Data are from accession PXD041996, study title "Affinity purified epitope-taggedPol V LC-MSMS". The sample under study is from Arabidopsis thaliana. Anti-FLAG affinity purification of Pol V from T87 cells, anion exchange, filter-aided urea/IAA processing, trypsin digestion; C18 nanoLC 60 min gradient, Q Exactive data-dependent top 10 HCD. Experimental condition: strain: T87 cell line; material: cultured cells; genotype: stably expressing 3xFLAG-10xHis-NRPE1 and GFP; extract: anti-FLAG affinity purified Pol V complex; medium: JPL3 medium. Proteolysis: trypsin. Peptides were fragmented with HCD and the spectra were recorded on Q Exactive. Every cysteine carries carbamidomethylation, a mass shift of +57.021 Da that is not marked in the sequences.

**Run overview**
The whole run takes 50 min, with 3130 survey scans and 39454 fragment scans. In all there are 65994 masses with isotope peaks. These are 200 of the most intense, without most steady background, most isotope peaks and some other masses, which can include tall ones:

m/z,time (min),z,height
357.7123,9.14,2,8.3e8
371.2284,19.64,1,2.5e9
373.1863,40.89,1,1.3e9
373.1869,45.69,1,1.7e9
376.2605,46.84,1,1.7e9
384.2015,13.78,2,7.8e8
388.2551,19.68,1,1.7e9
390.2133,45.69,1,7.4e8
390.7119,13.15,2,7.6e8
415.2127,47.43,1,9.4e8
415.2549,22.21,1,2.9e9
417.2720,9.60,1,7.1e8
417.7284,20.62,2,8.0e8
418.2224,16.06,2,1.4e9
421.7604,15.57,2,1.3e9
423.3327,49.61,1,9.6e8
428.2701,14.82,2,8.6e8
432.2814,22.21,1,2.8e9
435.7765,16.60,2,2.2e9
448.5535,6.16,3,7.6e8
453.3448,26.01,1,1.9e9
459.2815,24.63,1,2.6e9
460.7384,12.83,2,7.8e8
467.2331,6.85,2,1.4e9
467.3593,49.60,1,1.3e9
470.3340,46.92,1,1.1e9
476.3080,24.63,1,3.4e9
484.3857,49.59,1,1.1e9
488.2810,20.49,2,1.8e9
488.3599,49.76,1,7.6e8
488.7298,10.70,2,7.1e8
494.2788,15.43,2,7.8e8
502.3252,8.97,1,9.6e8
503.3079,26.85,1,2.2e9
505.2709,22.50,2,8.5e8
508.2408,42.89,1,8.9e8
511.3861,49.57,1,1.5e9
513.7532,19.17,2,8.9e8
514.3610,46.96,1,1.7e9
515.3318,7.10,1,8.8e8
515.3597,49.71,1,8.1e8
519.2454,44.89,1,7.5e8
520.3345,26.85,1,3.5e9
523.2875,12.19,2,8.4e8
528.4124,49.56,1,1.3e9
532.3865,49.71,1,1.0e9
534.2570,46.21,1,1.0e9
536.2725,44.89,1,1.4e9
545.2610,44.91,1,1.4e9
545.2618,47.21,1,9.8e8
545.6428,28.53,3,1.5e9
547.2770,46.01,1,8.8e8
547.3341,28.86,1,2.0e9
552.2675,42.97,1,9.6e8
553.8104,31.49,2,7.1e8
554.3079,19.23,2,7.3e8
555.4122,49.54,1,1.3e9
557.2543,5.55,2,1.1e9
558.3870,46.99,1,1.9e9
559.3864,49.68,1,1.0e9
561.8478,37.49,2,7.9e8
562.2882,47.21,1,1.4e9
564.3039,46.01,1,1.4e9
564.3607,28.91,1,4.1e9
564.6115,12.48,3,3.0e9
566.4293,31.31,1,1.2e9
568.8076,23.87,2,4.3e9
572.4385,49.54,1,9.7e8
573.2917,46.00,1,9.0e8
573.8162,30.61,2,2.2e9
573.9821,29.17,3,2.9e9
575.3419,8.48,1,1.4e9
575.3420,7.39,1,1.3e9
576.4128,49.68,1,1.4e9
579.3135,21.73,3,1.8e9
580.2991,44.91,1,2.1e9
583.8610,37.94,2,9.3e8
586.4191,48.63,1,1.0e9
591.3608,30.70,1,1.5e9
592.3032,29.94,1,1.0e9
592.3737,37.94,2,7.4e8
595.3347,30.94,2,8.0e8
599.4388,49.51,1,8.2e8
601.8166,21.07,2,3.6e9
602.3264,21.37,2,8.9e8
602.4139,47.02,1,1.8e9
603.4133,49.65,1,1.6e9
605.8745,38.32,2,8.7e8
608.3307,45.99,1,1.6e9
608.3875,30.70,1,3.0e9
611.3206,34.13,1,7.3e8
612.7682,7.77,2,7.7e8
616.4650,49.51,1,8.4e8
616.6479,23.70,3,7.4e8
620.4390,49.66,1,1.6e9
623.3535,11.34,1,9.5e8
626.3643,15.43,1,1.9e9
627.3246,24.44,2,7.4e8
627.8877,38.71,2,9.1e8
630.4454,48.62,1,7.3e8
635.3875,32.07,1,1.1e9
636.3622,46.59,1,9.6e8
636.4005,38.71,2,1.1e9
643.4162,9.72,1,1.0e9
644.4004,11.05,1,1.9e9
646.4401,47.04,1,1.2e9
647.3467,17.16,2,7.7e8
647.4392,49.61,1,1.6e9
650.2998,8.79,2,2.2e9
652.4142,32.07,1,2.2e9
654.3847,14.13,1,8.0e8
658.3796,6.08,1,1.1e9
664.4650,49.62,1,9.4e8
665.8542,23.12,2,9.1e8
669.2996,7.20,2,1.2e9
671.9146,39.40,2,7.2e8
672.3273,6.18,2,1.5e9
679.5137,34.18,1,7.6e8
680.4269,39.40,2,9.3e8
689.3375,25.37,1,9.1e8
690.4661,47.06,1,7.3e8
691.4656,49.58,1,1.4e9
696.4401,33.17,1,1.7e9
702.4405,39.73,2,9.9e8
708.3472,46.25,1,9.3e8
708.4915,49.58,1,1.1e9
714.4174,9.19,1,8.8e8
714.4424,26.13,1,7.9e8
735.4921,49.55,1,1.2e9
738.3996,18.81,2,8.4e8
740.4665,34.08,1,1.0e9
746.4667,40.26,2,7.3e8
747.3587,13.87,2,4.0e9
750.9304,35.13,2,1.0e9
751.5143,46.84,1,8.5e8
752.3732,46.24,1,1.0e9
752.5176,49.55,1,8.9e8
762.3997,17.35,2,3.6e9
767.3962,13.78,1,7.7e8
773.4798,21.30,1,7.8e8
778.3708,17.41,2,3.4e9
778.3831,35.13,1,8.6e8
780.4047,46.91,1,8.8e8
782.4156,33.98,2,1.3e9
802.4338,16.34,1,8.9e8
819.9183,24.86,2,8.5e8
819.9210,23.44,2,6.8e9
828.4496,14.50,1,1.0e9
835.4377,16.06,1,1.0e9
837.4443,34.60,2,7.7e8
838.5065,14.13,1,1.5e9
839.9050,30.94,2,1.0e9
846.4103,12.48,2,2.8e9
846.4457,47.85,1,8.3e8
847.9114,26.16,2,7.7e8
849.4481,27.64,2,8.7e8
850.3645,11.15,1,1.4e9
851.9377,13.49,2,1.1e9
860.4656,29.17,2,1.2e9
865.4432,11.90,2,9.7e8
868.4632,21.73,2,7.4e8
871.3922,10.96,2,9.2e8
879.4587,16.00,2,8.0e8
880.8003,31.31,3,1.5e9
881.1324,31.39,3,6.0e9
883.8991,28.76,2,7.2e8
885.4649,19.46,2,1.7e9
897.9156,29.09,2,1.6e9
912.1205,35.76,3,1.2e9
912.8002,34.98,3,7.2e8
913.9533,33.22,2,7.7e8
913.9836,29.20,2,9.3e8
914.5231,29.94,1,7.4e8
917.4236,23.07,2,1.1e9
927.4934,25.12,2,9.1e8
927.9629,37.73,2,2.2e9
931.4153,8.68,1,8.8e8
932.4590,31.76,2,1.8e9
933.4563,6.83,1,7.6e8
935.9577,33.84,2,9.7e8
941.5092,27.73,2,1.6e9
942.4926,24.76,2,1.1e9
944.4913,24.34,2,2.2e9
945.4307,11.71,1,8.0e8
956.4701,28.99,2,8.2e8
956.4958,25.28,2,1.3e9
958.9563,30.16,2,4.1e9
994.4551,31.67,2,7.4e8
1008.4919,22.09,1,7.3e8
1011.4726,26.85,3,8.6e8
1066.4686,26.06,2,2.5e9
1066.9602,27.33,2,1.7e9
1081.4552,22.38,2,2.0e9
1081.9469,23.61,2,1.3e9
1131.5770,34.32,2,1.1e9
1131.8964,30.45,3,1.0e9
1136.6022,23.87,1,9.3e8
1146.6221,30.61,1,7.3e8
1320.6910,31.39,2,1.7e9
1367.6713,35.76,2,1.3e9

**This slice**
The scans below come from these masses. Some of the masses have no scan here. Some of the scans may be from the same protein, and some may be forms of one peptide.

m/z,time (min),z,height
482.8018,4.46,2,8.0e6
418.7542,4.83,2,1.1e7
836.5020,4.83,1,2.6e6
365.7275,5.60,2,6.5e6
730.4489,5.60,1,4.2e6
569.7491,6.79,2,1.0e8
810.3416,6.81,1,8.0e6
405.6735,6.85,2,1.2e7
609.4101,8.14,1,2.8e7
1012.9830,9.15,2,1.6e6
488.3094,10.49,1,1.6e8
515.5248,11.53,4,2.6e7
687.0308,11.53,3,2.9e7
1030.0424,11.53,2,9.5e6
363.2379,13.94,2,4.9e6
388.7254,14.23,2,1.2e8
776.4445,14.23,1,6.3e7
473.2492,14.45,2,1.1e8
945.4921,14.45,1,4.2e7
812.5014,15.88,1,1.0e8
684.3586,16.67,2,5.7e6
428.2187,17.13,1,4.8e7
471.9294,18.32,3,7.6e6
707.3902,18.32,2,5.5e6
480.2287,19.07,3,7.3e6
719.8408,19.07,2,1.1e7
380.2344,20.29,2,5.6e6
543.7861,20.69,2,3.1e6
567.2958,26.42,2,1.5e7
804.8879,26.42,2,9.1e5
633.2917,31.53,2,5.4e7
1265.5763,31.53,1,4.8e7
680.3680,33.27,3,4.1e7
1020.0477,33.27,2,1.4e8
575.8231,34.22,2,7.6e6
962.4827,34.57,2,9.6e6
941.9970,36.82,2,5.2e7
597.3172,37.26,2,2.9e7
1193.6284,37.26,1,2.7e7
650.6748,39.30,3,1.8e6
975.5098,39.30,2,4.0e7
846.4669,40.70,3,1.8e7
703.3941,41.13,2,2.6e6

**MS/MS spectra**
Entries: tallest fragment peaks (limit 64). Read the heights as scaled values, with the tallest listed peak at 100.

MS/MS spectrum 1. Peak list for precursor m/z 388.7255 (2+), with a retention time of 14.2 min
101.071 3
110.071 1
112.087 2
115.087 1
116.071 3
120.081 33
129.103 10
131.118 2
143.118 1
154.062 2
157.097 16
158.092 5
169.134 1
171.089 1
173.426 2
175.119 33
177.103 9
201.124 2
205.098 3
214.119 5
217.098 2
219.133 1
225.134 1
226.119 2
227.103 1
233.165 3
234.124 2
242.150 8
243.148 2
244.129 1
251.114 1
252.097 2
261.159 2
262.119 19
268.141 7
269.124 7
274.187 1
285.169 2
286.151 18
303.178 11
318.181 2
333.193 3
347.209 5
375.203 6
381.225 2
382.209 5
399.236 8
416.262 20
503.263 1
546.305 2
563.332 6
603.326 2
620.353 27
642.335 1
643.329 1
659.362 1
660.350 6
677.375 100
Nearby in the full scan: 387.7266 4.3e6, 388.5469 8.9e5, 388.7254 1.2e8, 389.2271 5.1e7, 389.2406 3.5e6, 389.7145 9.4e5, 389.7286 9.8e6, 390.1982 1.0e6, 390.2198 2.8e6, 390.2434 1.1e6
Possible identities:
* VGGFLQR [0.99]
Protein: Probable elongation factor 1-gamma 2 (At1g57720, Q9FVT2) (or a close relative)
Interpreted peaks: [(677.375, "y6"), (175.119, "y1"), (120.081, "imm. F"), (620.353, "y5"), (416.262, "y3"), (262.119, "int GGF"), (286.151, "y2-17"), (157.097, "b2"), (303.178, "y2"), (129.103, "a2"), (177.103, "int GF-28"), (242.150, "int LQ"), (399.236, "y3-17"), (660.350, "y6-17"), (563.332, "y4"), (375.203, "int GGFL"), (158.092, "y1-17"), (214.119, "b3"), (205.098, "int GF"), (233.165, "int FL-28"), (101.071, "imm. Q"), (112.087, "imm. R-17"), (318.181, "int GFL"), (603.326, "y5-17"), (546.305, "y4-17"), (261.159, "int FL"), (285.169, "y2-18")]

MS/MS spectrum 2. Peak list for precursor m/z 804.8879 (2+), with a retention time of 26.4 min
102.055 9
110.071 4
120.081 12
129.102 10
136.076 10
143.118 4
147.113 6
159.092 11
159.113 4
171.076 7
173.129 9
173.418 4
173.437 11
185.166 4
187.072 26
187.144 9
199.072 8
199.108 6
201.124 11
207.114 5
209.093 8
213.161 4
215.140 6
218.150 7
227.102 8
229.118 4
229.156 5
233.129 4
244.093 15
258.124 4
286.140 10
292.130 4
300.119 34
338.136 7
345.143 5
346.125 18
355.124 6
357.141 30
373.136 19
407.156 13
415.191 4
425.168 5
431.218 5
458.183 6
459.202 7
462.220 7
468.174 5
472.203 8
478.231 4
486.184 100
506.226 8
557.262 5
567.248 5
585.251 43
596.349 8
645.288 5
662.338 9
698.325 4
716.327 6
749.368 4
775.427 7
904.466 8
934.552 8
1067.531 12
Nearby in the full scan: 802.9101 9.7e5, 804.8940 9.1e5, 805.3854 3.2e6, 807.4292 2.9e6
Possible identities:
* EPESVYELSIEDAK [0.99]
Protein: Probable glutathione peroxidase 8 (GPX8, Q8LBU2)
Interpreted peaks: [(1067.531, "y9"), (201.124, "y2-17"), (129.102, "y1-18"), (136.076, "imm. Y"), (102.055, "a1"), (662.338, "y6"), (904.466, "y8"), (209.093, "b2-18"), (227.102, "b2"), (775.427, "y7"), (338.136, "b3-18"), (218.150, "y2"), (462.220, "y4"), (199.108, "a2"), (147.113, "y1"), (425.168, "b4-18")]

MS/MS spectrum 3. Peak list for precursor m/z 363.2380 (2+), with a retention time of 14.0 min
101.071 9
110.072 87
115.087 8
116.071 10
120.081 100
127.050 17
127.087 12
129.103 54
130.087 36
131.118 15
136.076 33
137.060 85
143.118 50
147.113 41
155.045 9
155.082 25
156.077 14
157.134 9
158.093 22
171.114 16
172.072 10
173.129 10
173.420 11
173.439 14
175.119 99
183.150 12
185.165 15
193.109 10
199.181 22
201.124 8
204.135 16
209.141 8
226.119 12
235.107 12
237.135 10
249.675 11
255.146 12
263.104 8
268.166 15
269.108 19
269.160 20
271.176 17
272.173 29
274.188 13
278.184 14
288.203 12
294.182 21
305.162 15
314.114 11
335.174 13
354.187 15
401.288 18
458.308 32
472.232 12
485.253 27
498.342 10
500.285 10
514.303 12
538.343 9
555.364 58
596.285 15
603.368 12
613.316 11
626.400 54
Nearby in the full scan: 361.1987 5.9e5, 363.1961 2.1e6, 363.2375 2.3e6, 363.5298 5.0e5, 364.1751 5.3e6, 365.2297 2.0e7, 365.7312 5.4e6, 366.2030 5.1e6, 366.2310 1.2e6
Possible identities:
* VAPGLLR [0.99]
Protein: Peroxidase 62 (PER62, Q9FKA4)
Interpreted peaks: [(175.119, "y1"), (555.364, "y5"), (626.400, "y6"), (143.118, "a2"), (458.308, "y4"), (158.093, "y1-17"), (401.288, "y3"), (271.176, "y2-17"), (171.114, "b2"), (268.166, "b3"), (278.184, "y5^2+"), (226.119, "int APG"), (288.203, "y2"), (538.343, "y5-17")]

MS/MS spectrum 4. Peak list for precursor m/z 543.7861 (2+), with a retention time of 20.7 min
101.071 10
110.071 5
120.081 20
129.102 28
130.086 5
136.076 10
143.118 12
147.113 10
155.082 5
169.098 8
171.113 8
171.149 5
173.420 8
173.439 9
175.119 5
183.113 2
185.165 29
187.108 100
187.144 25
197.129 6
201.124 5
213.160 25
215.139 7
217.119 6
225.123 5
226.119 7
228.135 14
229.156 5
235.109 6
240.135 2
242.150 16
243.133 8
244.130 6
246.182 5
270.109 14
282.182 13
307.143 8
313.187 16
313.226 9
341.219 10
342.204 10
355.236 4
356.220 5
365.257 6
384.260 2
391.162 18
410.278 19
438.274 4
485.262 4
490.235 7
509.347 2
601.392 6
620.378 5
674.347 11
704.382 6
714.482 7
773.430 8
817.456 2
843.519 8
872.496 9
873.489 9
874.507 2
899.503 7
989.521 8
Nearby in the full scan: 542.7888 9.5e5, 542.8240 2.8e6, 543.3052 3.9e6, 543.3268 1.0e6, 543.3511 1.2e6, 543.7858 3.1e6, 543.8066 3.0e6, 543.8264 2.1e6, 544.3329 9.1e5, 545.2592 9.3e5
Possible identities:
* PGDLGLNICK [0.85]
Protein: Putative elongation factor TypA-like SVR3, chloroplastic (SVR3, F4K410)
Interpreted peaks: [(129.102, "y1-18"), (270.109, "b3"), (147.113, "y1"), (307.143, "y2"), (989.521, "y9"), (704.382, "y6"), (130.086, "y1-17"), (155.082, "b2"), (817.456, "y7")]

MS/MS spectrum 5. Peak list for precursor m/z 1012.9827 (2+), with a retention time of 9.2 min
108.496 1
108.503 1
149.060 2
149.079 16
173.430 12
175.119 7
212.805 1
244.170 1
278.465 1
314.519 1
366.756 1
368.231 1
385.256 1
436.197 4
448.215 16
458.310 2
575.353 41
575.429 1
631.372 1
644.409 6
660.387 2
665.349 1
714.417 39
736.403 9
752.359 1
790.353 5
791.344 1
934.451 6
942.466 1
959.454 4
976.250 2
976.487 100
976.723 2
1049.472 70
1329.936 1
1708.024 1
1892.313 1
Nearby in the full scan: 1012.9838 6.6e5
Possible identities: no confident match

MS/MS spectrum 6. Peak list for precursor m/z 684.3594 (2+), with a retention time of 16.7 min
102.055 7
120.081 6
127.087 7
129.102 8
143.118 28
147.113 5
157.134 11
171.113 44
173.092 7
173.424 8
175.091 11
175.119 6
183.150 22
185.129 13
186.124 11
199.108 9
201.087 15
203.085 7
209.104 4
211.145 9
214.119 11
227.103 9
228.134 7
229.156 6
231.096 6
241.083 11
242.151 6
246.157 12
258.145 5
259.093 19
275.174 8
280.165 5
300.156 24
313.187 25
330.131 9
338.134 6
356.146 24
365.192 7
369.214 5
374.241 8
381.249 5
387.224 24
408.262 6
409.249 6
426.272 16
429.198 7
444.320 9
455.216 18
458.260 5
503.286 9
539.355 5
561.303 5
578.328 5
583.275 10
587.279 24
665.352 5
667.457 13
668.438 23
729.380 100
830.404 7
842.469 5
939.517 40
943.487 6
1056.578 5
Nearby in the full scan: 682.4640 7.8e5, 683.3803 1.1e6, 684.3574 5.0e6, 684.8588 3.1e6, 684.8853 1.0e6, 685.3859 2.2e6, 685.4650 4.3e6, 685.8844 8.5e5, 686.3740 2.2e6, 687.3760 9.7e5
Possible identities:
* VAEEPIPEEVQK [0.99]
Protein: Protein AUXIN RESPONSE 4 (AXR4, Q9FZ33)
Interpreted peaks: [(729.380, "y6"), (171.113, "b2"), (939.517, "y8"), (143.118, "a2"), (356.146, "int EEP"), (300.156, "b3"), (455.216, "int PEEV"), (583.275, "int PEEVQ"), (330.131, "int AEE"), (503.286, "y4"), (129.102, "y1-18"), (275.174, "y2"), (374.241, "y3"), (102.055, "imm. E"), (365.192, "y6^2+"), (429.198, "b4"), (338.134, "int EEP-18"), (147.113, "y1"), (258.145, "y2-17"), (665.352, "int PIPEEV"), (842.469, "y7")]

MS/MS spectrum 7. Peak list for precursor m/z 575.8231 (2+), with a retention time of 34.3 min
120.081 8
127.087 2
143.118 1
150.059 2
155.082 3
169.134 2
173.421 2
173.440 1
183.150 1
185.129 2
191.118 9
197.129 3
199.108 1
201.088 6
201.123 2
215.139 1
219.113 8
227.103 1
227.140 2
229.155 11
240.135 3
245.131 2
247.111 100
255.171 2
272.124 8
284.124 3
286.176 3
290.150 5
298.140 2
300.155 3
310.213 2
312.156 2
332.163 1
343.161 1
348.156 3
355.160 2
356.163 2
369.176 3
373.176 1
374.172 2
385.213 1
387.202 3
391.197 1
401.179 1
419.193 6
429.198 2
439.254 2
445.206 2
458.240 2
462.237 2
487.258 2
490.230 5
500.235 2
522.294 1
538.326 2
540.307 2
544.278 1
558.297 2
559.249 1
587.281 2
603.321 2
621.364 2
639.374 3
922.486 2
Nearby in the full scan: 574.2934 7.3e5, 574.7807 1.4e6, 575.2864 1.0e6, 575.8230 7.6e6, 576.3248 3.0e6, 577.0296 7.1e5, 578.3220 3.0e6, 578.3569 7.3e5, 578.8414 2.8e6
Possible identities:
* VPVLETPEGPI [0.70]
Protein: Probable elongation factor 1-gamma 2 (At1g57720, Q9FVT2), if the peptide is right
Interpreted peaks: [(229.155, "y2"), (639.374, "b6"), (197.129, "b2"), (286.176, "y3"), (538.326, "b5"), (621.364, "b6-18"), (922.486, "b9"), (169.134, "a2")]

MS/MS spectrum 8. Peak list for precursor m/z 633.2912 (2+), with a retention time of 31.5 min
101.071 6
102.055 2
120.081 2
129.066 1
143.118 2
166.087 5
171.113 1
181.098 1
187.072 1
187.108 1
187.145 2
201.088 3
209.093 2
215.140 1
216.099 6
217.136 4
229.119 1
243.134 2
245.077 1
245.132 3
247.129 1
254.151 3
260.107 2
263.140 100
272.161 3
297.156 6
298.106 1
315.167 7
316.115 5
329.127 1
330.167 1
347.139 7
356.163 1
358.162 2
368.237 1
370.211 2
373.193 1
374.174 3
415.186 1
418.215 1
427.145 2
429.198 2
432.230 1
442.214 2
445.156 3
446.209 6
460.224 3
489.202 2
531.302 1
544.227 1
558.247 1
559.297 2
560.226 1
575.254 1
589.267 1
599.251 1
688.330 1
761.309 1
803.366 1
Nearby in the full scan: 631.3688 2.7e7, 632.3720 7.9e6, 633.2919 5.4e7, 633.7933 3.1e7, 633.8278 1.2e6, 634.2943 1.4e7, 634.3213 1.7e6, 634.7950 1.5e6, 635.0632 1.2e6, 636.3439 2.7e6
Possible identities:
* VSQMIEDAEPF [0.99]
Protein: Probable elongation factor 1-gamma 2 (At1g57720, Q9FVT2) (or a close relative)
Interpreted peaks: [(263.140, "y2"), (315.167, "b3"), (347.139, "int SQM"), (297.156, "b3-18"), (446.209, "b4"), (216.099, "int SQ"), (101.071, "imm. Q"), (166.087, "y1"), (316.115, "int EDA"), (217.136, "int MI-28"), (460.224, "int SQMI"), (245.132, "int MI"), (445.156, "int EDAE"), (201.088, "int AE"), (374.174, "y3-18"), (102.055, "imm. E"), (120.081, "imm. F"), (559.297, "b5"), (260.107, "int QM"), (358.162, "int IED"), (243.134, "int IE"), (429.198, "int IEDA"), (489.202, "int MIED"), (298.106, "int EDA-18"), (373.193, "int QMI"), (215.140, "int IE-28"), (187.072, "int DA"), (329.127, "int SQM-18"), (418.215, "a4"), (245.077, "int ED"), (187.108, "b2"), (803.366, "b7"), (688.330, "b6")]

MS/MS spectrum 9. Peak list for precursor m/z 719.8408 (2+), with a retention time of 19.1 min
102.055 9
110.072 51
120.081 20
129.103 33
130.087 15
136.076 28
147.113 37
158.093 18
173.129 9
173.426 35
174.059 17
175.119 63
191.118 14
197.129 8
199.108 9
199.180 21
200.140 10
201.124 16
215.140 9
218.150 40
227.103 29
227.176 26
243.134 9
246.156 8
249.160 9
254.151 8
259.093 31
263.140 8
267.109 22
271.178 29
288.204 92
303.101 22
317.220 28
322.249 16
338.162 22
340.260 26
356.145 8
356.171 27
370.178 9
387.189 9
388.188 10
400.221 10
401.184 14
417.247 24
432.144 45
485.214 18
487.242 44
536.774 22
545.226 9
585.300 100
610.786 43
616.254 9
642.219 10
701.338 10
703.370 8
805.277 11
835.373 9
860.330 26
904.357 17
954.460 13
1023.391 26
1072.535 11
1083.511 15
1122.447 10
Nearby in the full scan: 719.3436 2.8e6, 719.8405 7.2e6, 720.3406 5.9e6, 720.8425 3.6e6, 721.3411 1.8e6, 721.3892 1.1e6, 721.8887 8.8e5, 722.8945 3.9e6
Possible identities:
* AFHEMEDYVVAK [0.99]
Protein: Probable protein phosphatase 2C 39 (At3g15260, Q9LDA7)
Interpreted peaks: [(110.072, "imm. H"), (610.786, "y10^2+"), (218.150, "y2"), (147.113, "y1"), (129.103, "y1-18"), (317.220, "y3"), (136.076, "imm. Y"), (356.171, "b3"), (860.330, "b7"), (1023.391, "b8"), (338.162, "b3-18"), (120.081, "imm. F"), (485.214, "b4"), (201.124, "y2-17"), (1083.511, "y9"), (130.087, "y1-17"), (191.118, "a2"), (954.460, "y8"), (200.140, "y2-18"), (1122.447, "b9"), (102.055, "imm. E"), (616.254, "b5")]

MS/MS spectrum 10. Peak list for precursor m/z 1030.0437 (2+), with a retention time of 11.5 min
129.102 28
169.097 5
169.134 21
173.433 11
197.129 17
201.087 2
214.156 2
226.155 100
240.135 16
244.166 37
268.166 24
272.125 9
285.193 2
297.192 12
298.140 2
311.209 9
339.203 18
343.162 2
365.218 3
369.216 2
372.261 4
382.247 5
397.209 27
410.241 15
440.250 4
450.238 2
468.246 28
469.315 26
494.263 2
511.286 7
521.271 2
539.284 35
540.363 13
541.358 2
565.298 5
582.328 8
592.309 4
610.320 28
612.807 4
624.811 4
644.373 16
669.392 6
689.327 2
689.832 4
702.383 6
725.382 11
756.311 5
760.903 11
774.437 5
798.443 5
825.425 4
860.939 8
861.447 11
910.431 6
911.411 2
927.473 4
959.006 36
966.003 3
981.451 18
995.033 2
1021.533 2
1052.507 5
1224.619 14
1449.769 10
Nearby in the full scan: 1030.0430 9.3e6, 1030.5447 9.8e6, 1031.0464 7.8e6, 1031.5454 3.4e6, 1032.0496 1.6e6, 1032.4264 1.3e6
Possible identities:
* AAPVAEAPKPAEEEEAPKPK [0.99]
Protein: Probable elongation factor 1-gamma 2 (At1g57720, Q9FVT2)
Interpreted peaks: [(226.155, "y2-18"), (244.166, "y2"), (959.006, "y18^2+"), (539.284, "b6"), (610.320, "b7"), (129.102, "y1-18"), (468.246, "int PVAEA"), (397.209, "int PVAE"), (469.315, "y4"), (268.166, "int APV"), (169.134, "int PV-28"), (339.203, "b4"), (197.129, "int PV"), (240.135, "b3"), (410.241, "b5"), (1224.619, "y11"), (297.192, "int APK"), (725.382, "y13^2+"), (760.903, "y14^2+"), (861.447, "y16^2+ isotope"), (1449.769, "y13"), (272.125, "int AEA"), (311.209, "a4"), (582.328, "a7"), (860.939, "y16^2+"), (511.286, "a6"), (669.392, "y6"), (798.443, "y7"), (169.097, "int AP"), (565.298, "int PVAEAP"), (382.247, "a5"), (372.261, "y3"), (927.473, "y8"), (825.425, "y15^2+"), (592.309, "b7-18"), (612.807, "y11^2+"), (298.140, "int EAP"), (1021.533, "prec-17^2+"), (521.271, "b6-18"), (201.087, "int AE")]

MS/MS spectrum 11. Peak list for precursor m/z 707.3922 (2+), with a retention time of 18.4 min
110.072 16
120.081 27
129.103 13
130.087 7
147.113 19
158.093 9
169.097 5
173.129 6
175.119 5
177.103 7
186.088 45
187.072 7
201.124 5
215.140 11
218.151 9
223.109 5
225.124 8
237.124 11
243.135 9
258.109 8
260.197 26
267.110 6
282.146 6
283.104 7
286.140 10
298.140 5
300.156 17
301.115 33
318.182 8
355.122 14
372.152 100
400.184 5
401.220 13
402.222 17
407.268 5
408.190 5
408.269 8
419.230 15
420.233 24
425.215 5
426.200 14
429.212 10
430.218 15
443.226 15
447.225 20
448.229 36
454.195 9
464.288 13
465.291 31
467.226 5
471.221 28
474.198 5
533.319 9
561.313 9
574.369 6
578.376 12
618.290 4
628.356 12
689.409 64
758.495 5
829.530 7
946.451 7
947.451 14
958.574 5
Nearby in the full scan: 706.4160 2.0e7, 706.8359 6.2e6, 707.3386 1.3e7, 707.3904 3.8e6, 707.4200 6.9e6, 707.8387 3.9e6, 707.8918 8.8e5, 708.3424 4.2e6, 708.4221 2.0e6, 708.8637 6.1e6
Possible identities:
* SAPAEEAAISALKR [0.85]
Protein: Probable elongation factor 1-gamma 2 (At1g57720, Q9FVT2)
Interpreted peaks: [(628.356, "y12^2+"), (158.093, "y1-17"), (829.530, "y8"), (574.369, "y5"), (758.495, "y7"), (958.574, "y9"), (175.119, "y1")]

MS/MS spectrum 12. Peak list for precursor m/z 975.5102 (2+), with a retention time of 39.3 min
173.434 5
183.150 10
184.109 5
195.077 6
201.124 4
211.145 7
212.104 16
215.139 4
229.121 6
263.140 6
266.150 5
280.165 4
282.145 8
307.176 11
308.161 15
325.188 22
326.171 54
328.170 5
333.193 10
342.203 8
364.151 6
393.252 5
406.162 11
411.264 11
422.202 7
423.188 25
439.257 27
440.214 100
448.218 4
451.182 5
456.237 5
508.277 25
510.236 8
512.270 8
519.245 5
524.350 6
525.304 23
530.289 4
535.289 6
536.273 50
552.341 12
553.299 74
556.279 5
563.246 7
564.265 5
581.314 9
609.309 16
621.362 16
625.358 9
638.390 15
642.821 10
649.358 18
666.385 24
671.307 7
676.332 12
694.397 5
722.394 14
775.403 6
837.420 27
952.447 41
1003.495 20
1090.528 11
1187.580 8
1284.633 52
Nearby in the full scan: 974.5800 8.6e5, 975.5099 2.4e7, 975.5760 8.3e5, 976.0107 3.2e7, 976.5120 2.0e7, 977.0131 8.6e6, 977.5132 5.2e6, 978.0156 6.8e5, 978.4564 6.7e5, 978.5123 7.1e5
Possible identities:
* NPLDLLPPSPMVLDDWK [0.99]
Protein: Probable elongation factor 1-gamma 2 (At1g57720, Q9FVT2) (or a close relative)
Interpreted peaks: [(440.214, "b4"), (553.299, "b5"), (326.171, "int PLD"), (1284.633, "y11"), (536.273, "b5-17"), (439.257, "int PLDL"), (423.188, "b4-17"), (666.385, "b6"), (525.304, "a5"), (325.188, "b3"), (1003.495, "y8"), (649.358, "b6-17"), (609.309, "int PPSPMV"), (212.104, "b2"), (308.161, "b3-17"), (638.390, "a6"), (552.341, "int PLDLL"), (676.332, "y5"), (1090.528, "y9"), (307.176, "b3-18"), (642.821, "y11^2+"), (333.193, "y2"), (183.150, "int PL-28"), (1187.580, "y10"), (510.236, "int PPSPM"), (342.203, "int LDL"), (282.145, "int PPS"), (671.307, "int PMVLDD"), (211.145, "int PL"), (422.202, "b4-18"), (563.246, "y4"), (775.403, "y6"), (195.077, "b2-17"), (535.289, "b5-18"), (229.121, "int LD"), (184.109, "a2"), (328.170, "int PMV"), (556.279, "int PMVLD"), (448.218, "y3"), (201.124, "int LD-28")]

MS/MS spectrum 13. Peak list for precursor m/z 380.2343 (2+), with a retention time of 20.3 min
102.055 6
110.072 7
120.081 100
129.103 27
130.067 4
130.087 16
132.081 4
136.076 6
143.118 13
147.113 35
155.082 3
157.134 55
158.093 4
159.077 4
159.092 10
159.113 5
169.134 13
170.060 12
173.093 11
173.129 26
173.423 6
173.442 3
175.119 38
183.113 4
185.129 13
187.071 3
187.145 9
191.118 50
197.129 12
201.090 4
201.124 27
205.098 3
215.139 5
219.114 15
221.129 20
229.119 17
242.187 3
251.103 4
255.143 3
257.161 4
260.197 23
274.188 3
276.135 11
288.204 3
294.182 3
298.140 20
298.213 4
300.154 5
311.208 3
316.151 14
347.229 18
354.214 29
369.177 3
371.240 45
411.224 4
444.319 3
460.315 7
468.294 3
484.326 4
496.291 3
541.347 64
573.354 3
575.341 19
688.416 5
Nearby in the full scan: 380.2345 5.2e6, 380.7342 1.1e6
Possible identities:
* ALDISLK [0.90]
Interpreted peaks: [(157.134, "a2"), (147.113, "y1"), (129.103, "y1-18"), (260.197, "y2"), (298.140, "int DIS-18"), (575.341, "y5"), (347.229, "y3"), (130.087, "y1-17"), (316.151, "int DIS"), (185.129, "b2"), (460.315, "y4"), (300.154, "b3"), (242.187, "y2-18")]

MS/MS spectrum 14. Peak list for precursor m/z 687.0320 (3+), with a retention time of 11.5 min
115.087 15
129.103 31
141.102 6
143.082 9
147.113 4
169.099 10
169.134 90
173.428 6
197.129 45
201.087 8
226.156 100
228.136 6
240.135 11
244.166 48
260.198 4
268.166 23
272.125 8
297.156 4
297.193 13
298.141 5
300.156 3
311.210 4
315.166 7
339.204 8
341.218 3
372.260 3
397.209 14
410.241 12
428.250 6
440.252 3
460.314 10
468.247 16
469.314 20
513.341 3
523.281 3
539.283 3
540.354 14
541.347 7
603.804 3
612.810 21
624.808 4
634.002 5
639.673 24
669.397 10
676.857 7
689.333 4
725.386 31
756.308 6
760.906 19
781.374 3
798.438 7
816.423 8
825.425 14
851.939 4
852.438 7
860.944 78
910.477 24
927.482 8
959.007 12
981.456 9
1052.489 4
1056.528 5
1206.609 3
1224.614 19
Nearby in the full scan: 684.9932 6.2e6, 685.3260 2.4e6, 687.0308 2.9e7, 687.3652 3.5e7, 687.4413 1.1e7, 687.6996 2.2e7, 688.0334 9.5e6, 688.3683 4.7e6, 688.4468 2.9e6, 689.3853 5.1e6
Same neutral mass as scan 10, in a different charge state and at about the same time. The peaks in common include that scan's y8, y11, y11^2+, y13^2+, y14^2+, y15^2+, y16^2+ and y18^2+.
Possible identities:
* AAPVAEAPKPAEEEEAPKPK [0.99]
Protein: Probable elongation factor 1-gamma 2 (At1g57720, Q9FVT2)
Interpreted peaks: [(226.156, "y2-18"), (169.134, "int PV-28"), (860.944, "y16^2+"), (244.166, "y2"), (197.129, "int PV"), (129.103, "y1-18"), (725.386, "y13^2+"), (910.477, "y17^2+"), (639.673, "y18^3+"), (268.166, "int APV"), (612.810, "y11^2+"), (469.314, "y4"), (1224.614, "y11"), (760.906, "y14^2+"), (468.247, "int PVAEA"), (115.087, "a2"), (825.425, "y15^2+"), (397.209, "int PVAE"), (540.354, "y5"), (297.193, "int APK"), (410.241, "b5"), (959.007, "y18^2+"), (240.135, "b3"), (169.099, "int AP"), (669.397, "y6"), (143.082, "b2"), (272.125, "int AEA"), (339.204, "b4"), (927.482, "y8"), (816.423, "y15-18^2+"), (201.087, "int AE"), (852.438, "y16-17^2+"), (676.857, "y12^2+"), (798.438, "y7"), (141.102, "int AP-28"), (298.141, "int EAP"), (1056.528, "y9"), (147.113, "y1"), (851.939, "y16-18^2+"), (311.210, "a4"), (372.260, "y3"), (603.804, "y11-18^2+"), (539.283, "b6"), (1206.609, "y11-18"), (300.156, "int VAE")]

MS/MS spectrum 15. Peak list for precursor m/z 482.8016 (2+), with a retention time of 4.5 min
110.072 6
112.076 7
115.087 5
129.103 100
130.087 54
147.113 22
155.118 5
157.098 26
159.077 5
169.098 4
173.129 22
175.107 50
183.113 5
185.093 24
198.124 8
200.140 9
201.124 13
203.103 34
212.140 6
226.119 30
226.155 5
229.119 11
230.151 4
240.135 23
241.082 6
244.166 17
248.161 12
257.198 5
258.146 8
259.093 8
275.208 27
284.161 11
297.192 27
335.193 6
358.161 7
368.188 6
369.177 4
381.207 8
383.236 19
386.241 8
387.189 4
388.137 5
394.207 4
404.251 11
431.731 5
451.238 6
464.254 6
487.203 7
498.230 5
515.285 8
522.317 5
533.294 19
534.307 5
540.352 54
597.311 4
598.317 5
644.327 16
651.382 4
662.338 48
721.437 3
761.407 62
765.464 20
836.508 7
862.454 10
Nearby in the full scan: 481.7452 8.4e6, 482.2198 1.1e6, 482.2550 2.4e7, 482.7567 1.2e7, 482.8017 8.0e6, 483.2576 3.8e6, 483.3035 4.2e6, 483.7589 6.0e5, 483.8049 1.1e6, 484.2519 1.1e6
Possible identities:
* KAPQPAKPK [0.99]
Protein: Probable elongation factor 1-gamma 2 (At1g57720, Q9FVT2)
Interpreted peaks: [(129.103, "y1-18"), (540.352, "y5"), (130.087, "y1-17"), (297.192, "b3"), (147.113, "y1"), (765.464, "y7"), (383.236, "y7^2+"), (244.166, "y2"), (200.140, "b2"), (836.508, "y8"), (226.155, "y2-18"), (183.113, "b2-17"), (651.382, "y6-17"), (394.207, "int APQP"), (721.437, "b7")]

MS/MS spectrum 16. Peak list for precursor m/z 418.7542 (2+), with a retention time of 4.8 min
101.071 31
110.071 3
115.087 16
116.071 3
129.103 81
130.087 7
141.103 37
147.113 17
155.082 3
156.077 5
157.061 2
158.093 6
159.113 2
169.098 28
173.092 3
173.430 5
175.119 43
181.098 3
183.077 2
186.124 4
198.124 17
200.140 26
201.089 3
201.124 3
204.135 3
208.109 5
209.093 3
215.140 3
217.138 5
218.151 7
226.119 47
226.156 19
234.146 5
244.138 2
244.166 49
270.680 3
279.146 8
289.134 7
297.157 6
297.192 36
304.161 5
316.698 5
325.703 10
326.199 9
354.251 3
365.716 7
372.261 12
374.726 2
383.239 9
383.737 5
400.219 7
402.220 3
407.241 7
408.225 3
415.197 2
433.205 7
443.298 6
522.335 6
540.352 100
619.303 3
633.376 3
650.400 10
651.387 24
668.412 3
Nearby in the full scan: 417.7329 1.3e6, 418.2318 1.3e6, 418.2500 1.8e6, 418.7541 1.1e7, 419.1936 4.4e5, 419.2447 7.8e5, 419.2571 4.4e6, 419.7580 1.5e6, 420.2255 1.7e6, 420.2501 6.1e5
Relative to scan 15, this peptide measures about 128.09 Da lighter. The peaks in common include scan 15's y1, y2, y5 and y7^2+. Moved by the same mass: scan 15's b3 to 169.098 (b2 here).
Possible identities:
* APQPAKPK [0.99]
Protein: Probable elongation factor 1-gamma 2 (At1g57720, Q9FVT2)
Interpreted peaks: [(540.352, "y5"), (129.103, "y1-18"), (244.166, "y2"), (141.103, "a2"), (297.192, "int PAK"), (101.071, "imm. Q"), (169.098, "b2"), (651.387, "y6-17"), (226.156, "y2-18"), (147.113, "y1"), (372.261, "y3"), (326.199, "y6-17^2+"), (383.239, "y7^2+"), (279.146, "b3-18"), (130.087, "y1-17"), (443.298, "y4"), (297.157, "b3"), (668.412, "y6"), (270.680, "y5^2+"), (354.251, "y3-18"), (374.726, "y7-17^2+")]

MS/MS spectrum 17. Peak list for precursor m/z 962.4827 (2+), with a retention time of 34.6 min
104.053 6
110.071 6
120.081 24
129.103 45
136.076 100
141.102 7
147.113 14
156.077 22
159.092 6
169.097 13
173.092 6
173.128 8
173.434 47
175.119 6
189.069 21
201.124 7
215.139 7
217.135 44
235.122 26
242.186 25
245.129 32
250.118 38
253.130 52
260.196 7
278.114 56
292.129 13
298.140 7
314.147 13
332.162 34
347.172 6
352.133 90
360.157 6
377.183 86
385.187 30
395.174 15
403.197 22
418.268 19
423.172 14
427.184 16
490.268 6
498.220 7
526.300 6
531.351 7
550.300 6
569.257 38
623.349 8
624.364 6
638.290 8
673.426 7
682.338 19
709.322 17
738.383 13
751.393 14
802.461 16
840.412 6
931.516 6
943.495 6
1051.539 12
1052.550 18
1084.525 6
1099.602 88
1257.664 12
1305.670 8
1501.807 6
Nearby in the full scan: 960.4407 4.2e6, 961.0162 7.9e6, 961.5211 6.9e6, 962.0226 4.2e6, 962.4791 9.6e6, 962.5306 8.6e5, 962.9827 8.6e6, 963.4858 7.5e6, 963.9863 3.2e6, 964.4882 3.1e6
Possible identities:
* MGYAPFSAPAEEAAISALK [0.99]
Protein: Probable elongation factor 1-gamma 2 (At1g57720, Q9FVT2)
Interpreted peaks: [(136.076, "imm. Y"), (352.133, "b3"), (1099.602, "y11"), (129.103, "y1-18"), (569.257, "int PAEEAA"), (332.162, "int YAP"), (242.186, "y2-18"), (120.081, "imm. F"), (403.197, "int APFS"), (189.069, "b2"), (418.268, "y4"), (427.184, "int PAEE"), (802.461, "y8"), (395.174, "a4"), (751.393, "y15^2+"), (147.113, "y1"), (423.172, "b4"), (292.129, "int GYA"), (1257.664, "y13"), (673.426, "y7"), (298.140, "int PAE"), (531.351, "y5"), (498.220, "int PAEEA"), (260.196, "y2"), (550.300, "y11^2+"), (931.516, "y9"), (1501.807, "y15"), (104.053, "imm. M")]

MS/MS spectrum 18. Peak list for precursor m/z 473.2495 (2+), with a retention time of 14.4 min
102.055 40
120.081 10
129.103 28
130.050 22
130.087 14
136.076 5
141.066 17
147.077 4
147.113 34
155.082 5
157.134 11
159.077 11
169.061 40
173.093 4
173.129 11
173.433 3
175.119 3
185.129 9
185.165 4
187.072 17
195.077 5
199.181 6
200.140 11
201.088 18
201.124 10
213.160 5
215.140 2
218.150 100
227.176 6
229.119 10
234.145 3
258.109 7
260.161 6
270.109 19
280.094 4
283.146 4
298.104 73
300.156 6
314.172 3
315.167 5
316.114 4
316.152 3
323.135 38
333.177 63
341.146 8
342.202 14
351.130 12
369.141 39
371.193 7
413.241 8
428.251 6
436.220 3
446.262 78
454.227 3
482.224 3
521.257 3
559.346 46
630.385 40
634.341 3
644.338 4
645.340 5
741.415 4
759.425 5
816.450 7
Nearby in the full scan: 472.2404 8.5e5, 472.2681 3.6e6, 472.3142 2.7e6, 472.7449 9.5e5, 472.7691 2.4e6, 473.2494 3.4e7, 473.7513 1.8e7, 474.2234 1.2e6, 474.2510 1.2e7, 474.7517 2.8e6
Possible identities:
* EGEALLDAK [0.99]
Protein: Probable elongation factor 1-gamma 2 (At1g57720, Q9FVT2) (or a close relative)
Interpreted peaks: [(218.150, "y2"), (446.262, "y4"), (298.104, "b3-18"), (333.177, "y3"), (559.346, "y5"), (102.055, "a1"), (169.061, "b2-18"), (630.385, "y6"), (369.141, "b4-18"), (147.113, "y1"), (129.103, "y1-18"), (201.088, "int EA"), (187.072, "b2"), (342.202, "int LLD"), (130.087, "y1-17"), (200.140, "y2-18"), (157.134, "int AL-28"), (159.077, "a2"), (229.119, "int LD"), (201.124, "y2-17"), (185.129, "int AL"), (413.241, "int ALLD"), (258.109, "int GEA"), (371.193, "int GEAL"), (816.450, "y8"), (199.181, "int LL-28"), (300.156, "int LDA"), (227.176, "int LL"), (428.251, "y4-18"), (759.425, "y7"), (315.167, "y3-18"), (316.114, "b3"), (741.415, "y7-18"), (173.093, "int EA-28"), (482.224, "b5-18"), (316.152, "y3-17"), (314.172, "int EAL")]

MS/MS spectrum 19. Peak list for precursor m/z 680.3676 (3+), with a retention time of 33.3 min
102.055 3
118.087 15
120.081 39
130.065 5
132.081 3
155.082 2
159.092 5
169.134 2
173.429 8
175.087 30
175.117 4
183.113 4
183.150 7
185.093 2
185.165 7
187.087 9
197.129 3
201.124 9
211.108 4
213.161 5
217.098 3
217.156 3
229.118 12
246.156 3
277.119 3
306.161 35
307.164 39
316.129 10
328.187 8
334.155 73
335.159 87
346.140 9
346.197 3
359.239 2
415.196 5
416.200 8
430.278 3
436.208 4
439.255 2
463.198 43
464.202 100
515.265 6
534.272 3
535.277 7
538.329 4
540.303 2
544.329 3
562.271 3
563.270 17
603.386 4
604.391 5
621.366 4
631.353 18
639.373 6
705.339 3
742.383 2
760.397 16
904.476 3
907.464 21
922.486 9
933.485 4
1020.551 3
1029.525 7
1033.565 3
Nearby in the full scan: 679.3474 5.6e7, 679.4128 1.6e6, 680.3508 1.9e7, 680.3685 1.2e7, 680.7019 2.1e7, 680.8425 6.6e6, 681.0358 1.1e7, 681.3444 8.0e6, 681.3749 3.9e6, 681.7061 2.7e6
Possible identities:
* VPVLETPEGPIFESNAIAR [0.99]
Protein: Probable elongation factor 1-gamma 2 (At1g57720, Q9FVT2)
Interpreted peaks: [(120.081, "imm. F"), (907.464, "y8"), (631.353, "y6"), (760.397, "y7"), (922.486, "b9"), (639.373, "b6"), (175.117, "y1"), (538.329, "b5"), (621.366, "b6-18"), (102.055, "imm. E"), (430.278, "y4"), (197.129, "b2"), (904.476, "b9-18"), (246.156, "y2"), (1020.551, "y9"), (742.383, "y7-18"), (359.239, "y3"), (169.134, "a2")]

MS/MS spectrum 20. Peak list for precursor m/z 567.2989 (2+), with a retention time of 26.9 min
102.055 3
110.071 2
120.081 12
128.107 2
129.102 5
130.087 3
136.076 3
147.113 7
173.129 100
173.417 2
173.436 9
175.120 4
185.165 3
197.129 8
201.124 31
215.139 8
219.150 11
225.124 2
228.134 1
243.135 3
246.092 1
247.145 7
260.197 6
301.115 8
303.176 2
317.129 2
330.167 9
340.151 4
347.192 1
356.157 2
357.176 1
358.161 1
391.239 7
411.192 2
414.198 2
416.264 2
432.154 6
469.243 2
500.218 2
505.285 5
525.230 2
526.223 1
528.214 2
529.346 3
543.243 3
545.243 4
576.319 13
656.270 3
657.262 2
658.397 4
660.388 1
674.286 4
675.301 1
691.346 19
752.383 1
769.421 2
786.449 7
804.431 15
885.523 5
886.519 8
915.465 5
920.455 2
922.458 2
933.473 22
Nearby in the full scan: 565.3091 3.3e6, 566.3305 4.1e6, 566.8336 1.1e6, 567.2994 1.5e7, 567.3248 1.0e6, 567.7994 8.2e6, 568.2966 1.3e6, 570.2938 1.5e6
Possible identities:
* SLEIDANMLK [0.99]
Protein: Probable elongation factor 1-gamma 2 (At1g57720, Q9FVT2)
Interpreted peaks: [(173.129, "a2"), (201.124, "b2"), (933.473, "y8"), (691.346, "y6"), (804.431, "y7"), (576.319, "y5"), (330.167, "b3"), (215.139, "int LE-28"), (301.115, "int DAN"), (391.239, "y3"), (147.113, "y1"), (432.154, "int DANM"), (260.197, "y2"), (505.285, "y4"), (129.102, "y1-18"), (915.465, "y8-18"), (340.151, "int EID-18"), (243.135, "int LE"), (102.055, "imm. E"), (130.087, "y1-17"), (317.129, "int ANM"), (414.198, "int IDAN"), (225.124, "int LE-18"), (358.161, "int EID"), (246.092, "int NM")]

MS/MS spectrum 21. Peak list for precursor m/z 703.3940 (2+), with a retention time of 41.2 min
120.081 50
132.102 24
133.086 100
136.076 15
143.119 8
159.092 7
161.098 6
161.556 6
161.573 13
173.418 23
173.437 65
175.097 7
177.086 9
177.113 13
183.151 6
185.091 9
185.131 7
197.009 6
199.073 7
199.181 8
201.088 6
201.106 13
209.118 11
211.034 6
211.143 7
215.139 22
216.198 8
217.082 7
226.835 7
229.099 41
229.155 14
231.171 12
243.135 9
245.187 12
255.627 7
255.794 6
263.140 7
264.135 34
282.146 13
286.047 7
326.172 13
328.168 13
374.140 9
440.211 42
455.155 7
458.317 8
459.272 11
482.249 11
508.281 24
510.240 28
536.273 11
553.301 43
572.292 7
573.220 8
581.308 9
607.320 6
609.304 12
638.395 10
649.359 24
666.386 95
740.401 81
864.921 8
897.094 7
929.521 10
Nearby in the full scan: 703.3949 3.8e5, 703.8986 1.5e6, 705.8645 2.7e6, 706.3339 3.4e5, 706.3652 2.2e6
Compared with scan 12, this peptide measures about 544.23 Da lighter. Recurring here: that scan's b4, b5 and b6. Shifted by that mass: that scan's y5 to 132.102 (y1 here), y6 to 231.171 (y2 here), y8 to 459.272 (y4 here), y11 to 740.401 (y7 here).
Possible identities:
* NPLDLLPPSPMVL [0.99]
Protein: Probable elongation factor 1-gamma 2 (At1g57720, Q9FVT2) (or a close relative)
Interpreted peaks: [(666.386, "b6"), (740.401, "y7"), (553.301, "b5"), (440.211, "b4"), (264.135, "int PPS-18"), (510.240, "int PPSPM"), (649.359, "b6-17"), (132.102, "y1"), (326.172, "int PLD"), (282.146, "int PPS"), (328.168, "int PMV"), (231.171, "y2"), (609.304, "int PPSPMV"), (536.273, "b5-17"), (459.272, "y4"), (929.521, "b9-18")]

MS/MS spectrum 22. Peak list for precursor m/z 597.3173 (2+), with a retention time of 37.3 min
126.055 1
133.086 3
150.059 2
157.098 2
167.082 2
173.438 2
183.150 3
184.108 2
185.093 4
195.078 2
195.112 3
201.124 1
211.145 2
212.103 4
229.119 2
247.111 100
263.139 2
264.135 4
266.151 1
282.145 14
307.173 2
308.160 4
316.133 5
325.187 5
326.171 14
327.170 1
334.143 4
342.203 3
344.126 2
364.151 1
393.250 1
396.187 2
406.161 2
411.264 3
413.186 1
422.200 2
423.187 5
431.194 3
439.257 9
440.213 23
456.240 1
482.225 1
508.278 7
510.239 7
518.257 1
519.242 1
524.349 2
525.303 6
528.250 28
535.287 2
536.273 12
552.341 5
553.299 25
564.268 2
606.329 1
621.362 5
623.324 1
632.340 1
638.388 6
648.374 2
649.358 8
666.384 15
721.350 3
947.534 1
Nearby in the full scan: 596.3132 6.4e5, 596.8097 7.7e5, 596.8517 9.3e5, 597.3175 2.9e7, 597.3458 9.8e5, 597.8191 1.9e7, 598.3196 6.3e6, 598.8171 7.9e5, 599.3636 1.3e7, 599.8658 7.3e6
Relative to scan 21, the neutral mass is about 212.15 Da lighter. Recurring here: that scan's b4, b5 and b6. Shifted by that mass: that scan's y4 to 247.111 (y2 here), y7 to 528.250 (y5 here).
Possible identities:
* NPLDLLPPSPM [0.99]
Protein: Probable elongation factor 1-gamma 2 (At1g57720, Q9FVT2) (or a close relative)
Interpreted peaks: [(247.111, "y2"), (528.250, "y5"), (553.299, "b5"), (440.213, "b4"), (666.384, "b6"), (326.171, "int PLD"), (282.145, "int PPS"), (536.273, "b5-17"), (439.257, "int PLDL"), (649.358, "b6-17"), (510.239, "y5-18"), (638.388, "a6"), (525.303, "a5"), (316.133, "y3-18"), (325.187, "b3"), (552.341, "int PLDLL"), (423.187, "b4-17"), (185.093, "int PS"), (334.143, "y3"), (212.103, "b2"), (308.160, "b3-17"), (264.135, "int PPS-18"), (183.150, "int PL-28"), (195.112, "int PP"), (431.194, "y4"), (342.203, "int LDL"), (157.098, "int PS-28"), (211.145, "int PL"), (195.078, "b2-17"), (184.108, "a2"), (648.374, "b6-18"), (307.173, "b3-18"), (150.059, "y1"), (229.119, "int LD"), (167.082, "int PS-18"), (535.287, "b5-18"), (422.200, "b4-18"), (413.186, "y4-18"), (623.324, "y6-18"), (201.124, "int LD-28")]

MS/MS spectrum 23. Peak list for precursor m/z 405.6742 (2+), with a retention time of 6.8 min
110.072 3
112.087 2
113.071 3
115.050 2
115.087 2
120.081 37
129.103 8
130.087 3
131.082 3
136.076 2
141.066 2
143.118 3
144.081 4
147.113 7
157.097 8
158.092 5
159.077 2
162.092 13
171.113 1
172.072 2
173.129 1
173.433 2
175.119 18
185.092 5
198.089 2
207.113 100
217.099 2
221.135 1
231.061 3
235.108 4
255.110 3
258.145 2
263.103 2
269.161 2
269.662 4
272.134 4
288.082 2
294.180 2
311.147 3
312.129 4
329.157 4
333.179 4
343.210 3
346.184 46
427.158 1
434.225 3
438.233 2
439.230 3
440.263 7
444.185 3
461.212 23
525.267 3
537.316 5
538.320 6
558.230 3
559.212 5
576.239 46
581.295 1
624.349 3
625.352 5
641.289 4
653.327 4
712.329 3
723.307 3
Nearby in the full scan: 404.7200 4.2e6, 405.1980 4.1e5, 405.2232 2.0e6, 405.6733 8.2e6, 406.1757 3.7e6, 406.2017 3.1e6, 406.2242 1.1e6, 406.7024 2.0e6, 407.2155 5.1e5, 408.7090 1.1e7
Possible identities:
* SFDDGNR [0.99]
Protein: Large ribosomal subunit protein eL27x (RPL27C, P51419)
Interpreted peaks: [(207.113, "a2"), (576.239, "y5"), (346.184, "y3"), (120.081, "imm. F"), (461.212, "y4"), (175.119, "y1"), (158.092, "y1-17"), (559.212, "y5-17"), (235.108, "b2"), (329.157, "y3-17"), (272.134, "y2-17"), (444.185, "y4-17"), (558.230, "y5-18"), (231.061, "int DD"), (723.307, "y6"), (172.072, "int GN"), (112.087, "imm. R-17"), (217.099, "b2-18"), (263.103, "int FD"), (288.082, "int DDG")]

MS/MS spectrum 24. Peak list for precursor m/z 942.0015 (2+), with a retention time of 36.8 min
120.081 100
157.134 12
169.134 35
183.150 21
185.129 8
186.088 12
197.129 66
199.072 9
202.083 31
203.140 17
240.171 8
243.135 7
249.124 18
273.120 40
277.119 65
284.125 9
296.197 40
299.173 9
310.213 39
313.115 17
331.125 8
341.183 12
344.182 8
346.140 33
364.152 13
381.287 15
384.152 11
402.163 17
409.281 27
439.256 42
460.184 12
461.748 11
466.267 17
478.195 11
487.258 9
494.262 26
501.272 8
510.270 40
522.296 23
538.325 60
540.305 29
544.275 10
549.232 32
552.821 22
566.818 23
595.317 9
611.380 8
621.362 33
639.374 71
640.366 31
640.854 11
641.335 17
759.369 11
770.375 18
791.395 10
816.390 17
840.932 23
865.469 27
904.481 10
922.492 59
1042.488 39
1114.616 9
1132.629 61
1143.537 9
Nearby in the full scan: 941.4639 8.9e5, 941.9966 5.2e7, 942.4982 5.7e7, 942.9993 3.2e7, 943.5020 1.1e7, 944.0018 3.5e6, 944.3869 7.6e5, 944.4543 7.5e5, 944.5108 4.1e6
Against scan 19, this peptide measures about 156.09 Da lighter. Shared peaks include that scan's b2, b5, b6 and b9. Moved by the same mass: scan 19's y3 to 203.140 (y2 here).
Possible identities:
* VPVLETPEGPIFESNAIA [0.90]
Protein: Probable elongation factor 1-gamma 2 (At1g57720, Q9FVT2)
Interpreted peaks: [(120.081, "imm. F"), (639.374, "b6"), (197.129, "b2"), (1132.629, "b11"), (538.325, "b5"), (922.492, "b9"), (439.256, "int PVLE"), (296.197, "b3"), (273.120, "int SNA"), (310.213, "int PVL"), (169.134, "a2"), (346.140, "int FES-18"), (621.362, "b6-18"), (540.305, "int PVLET"), (865.469, "b8"), (409.281, "b4"), (494.262, "int PEGPI"), (641.335, "int PEGPIF"), (402.163, "int ESNA"), (313.115, "int ESN-18"), (203.140, "y2"), (381.287, "a4"), (364.152, "int FES"), (478.195, "int FESN"), (904.481, "b9-18"), (487.258, "int PIFE"), (284.125, "int PEG"), (299.173, "int NAI"), (1114.616, "b11-18"), (611.380, "a6"), (344.182, "int LET"), (331.125, "int ESN"), (185.129, "y2-18")]

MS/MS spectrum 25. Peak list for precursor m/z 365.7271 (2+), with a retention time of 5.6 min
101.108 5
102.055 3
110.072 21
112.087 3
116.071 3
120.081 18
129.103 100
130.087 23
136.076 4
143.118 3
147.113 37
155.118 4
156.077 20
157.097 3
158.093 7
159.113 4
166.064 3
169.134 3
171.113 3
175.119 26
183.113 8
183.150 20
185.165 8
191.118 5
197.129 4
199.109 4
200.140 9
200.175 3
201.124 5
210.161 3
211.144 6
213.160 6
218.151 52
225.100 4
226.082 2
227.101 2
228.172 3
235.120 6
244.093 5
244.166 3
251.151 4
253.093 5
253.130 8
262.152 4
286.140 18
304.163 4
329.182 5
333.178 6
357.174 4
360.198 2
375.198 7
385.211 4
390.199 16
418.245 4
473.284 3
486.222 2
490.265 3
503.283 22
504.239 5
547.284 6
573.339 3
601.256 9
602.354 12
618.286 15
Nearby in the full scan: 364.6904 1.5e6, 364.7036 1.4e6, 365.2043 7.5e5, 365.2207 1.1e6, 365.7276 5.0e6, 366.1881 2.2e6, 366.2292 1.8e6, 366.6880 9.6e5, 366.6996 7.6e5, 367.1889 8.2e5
Possible identities:
* KVLGDAK [0.99]
Protein: Probable elongation factor 1-gamma 2 (At1g57720, Q9FVT2)
Interpreted peaks: [(129.103, "y1-18"), (218.151, "y2"), (147.113, "y1"), (130.087, "y1-17"), (503.283, "y5"), (286.140, "int LGD"), (390.199, "y4"), (602.354, "y6"), (200.140, "y2-18"), (333.178, "y3"), (211.144, "b2-17"), (101.108, "a1"), (201.124, "y2-17"), (244.093, "int GDA"), (385.211, "int VLGD"), (210.161, "b2-18"), (200.175, "a2"), (228.172, "b2")]

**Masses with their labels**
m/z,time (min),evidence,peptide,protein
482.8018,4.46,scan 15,KAPQPAKPK,At1g57720
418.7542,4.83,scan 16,APQPAKPK,At1g57720
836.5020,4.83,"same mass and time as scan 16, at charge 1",APQPAKPK,At1g57720
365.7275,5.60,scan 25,KVLGDAK,At1g57720
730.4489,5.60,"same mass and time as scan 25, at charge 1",KVLGDAK,At1g57720
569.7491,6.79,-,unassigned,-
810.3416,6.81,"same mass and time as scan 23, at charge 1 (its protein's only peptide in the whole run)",SFDDGNR,RPL27C (rests on one peptide)
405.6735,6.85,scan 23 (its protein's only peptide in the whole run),SFDDGNR,RPL27C (rests on one peptide)
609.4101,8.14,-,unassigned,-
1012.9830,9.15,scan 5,unassigned,-
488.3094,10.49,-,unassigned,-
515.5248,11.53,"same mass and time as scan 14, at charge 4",AAPVAEAPKPAEEEEAPKPK,At1g57720
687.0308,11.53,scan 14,AAPVAEAPKPAEEEEAPKPK,At1g57720
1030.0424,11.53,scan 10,AAPVAEAPKPAEEEEAPKPK,At1g57720
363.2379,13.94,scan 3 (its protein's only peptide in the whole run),VAPGLLR,PER62 (rests on one peptide)
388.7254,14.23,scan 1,VGGFLQR,At1g57720 (or a close relative)
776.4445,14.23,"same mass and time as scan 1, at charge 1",VGGFLQR,At1g57720 (or a close relative)
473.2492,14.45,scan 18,EGEALLDAK,At1g57720 (or a close relative)
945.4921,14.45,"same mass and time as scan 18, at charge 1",EGEALLDAK,At1g57720 (or a close relative)
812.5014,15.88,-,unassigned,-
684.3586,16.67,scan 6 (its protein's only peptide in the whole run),VAEEPIPEEVQK,AXR4 (rests on one peptide)
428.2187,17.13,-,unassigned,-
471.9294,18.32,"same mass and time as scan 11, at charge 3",SAPAEEAAISALKR,At1g57720
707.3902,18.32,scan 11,SAPAEEAAISALKR,At1g57720
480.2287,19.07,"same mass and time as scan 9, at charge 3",AFHEMEDYVVAK,At3g15260
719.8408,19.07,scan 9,AFHEMEDYVVAK,At3g15260
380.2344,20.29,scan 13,ALDISLK,-
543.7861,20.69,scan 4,PGDLGLNICK,SVR3
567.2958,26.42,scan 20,SLEIDANMLK,At1g57720
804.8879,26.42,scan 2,EPESVYELSIEDAK,GPX8
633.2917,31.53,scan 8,VSQMIEDAEPF,At1g57720 (or a close relative)
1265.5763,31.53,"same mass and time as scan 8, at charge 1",VSQMIEDAEPF,At1g57720 (or a close relative)
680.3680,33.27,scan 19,VPVLETPEGPIFESNAIAR,At1g57720
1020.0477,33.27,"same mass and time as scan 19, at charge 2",VPVLETPEGPIFESNAIAR,At1g57720
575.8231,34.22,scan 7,VPVLETPEGPI (uncertain),"At1g57720, if the peptide is right"
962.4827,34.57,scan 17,MGYAPFSAPAEEAAISALK,At1g57720
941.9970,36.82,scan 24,VPVLETPEGPIFESNAIA,At1g57720
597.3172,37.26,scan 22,NPLDLLPPSPM,At1g57720 (or a close relative)
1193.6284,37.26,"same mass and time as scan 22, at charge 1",NPLDLLPPSPM,At1g57720 (or a close relative)
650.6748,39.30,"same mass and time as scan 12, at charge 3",NPLDLLPPSPMVLDDWK,At1g57720 (or a close relative)
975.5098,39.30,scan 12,NPLDLLPPSPMVLDDWK,At1g57720 (or a close relative)
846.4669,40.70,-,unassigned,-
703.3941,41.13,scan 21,NPLDLLPPSPMVL,At1g57720 (or a close relative)

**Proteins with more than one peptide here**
- Scans 1, 8, 10, 11, 12, 14, 15, 16, 17, 18, 19, 20, 21, 22, 24 and 25: 15 peptides of Probable elongation factor 1-gamma 2 (At1g57720, Q9FVT2). These scans cover residues 54-72, 102-111, 117-136, 201-207, 219-227, 233-252, 255-271, 321-327 and 391-410 of its 413 residues. 6 of the peptides could also come from a close relative. Scan 7 may belong here too.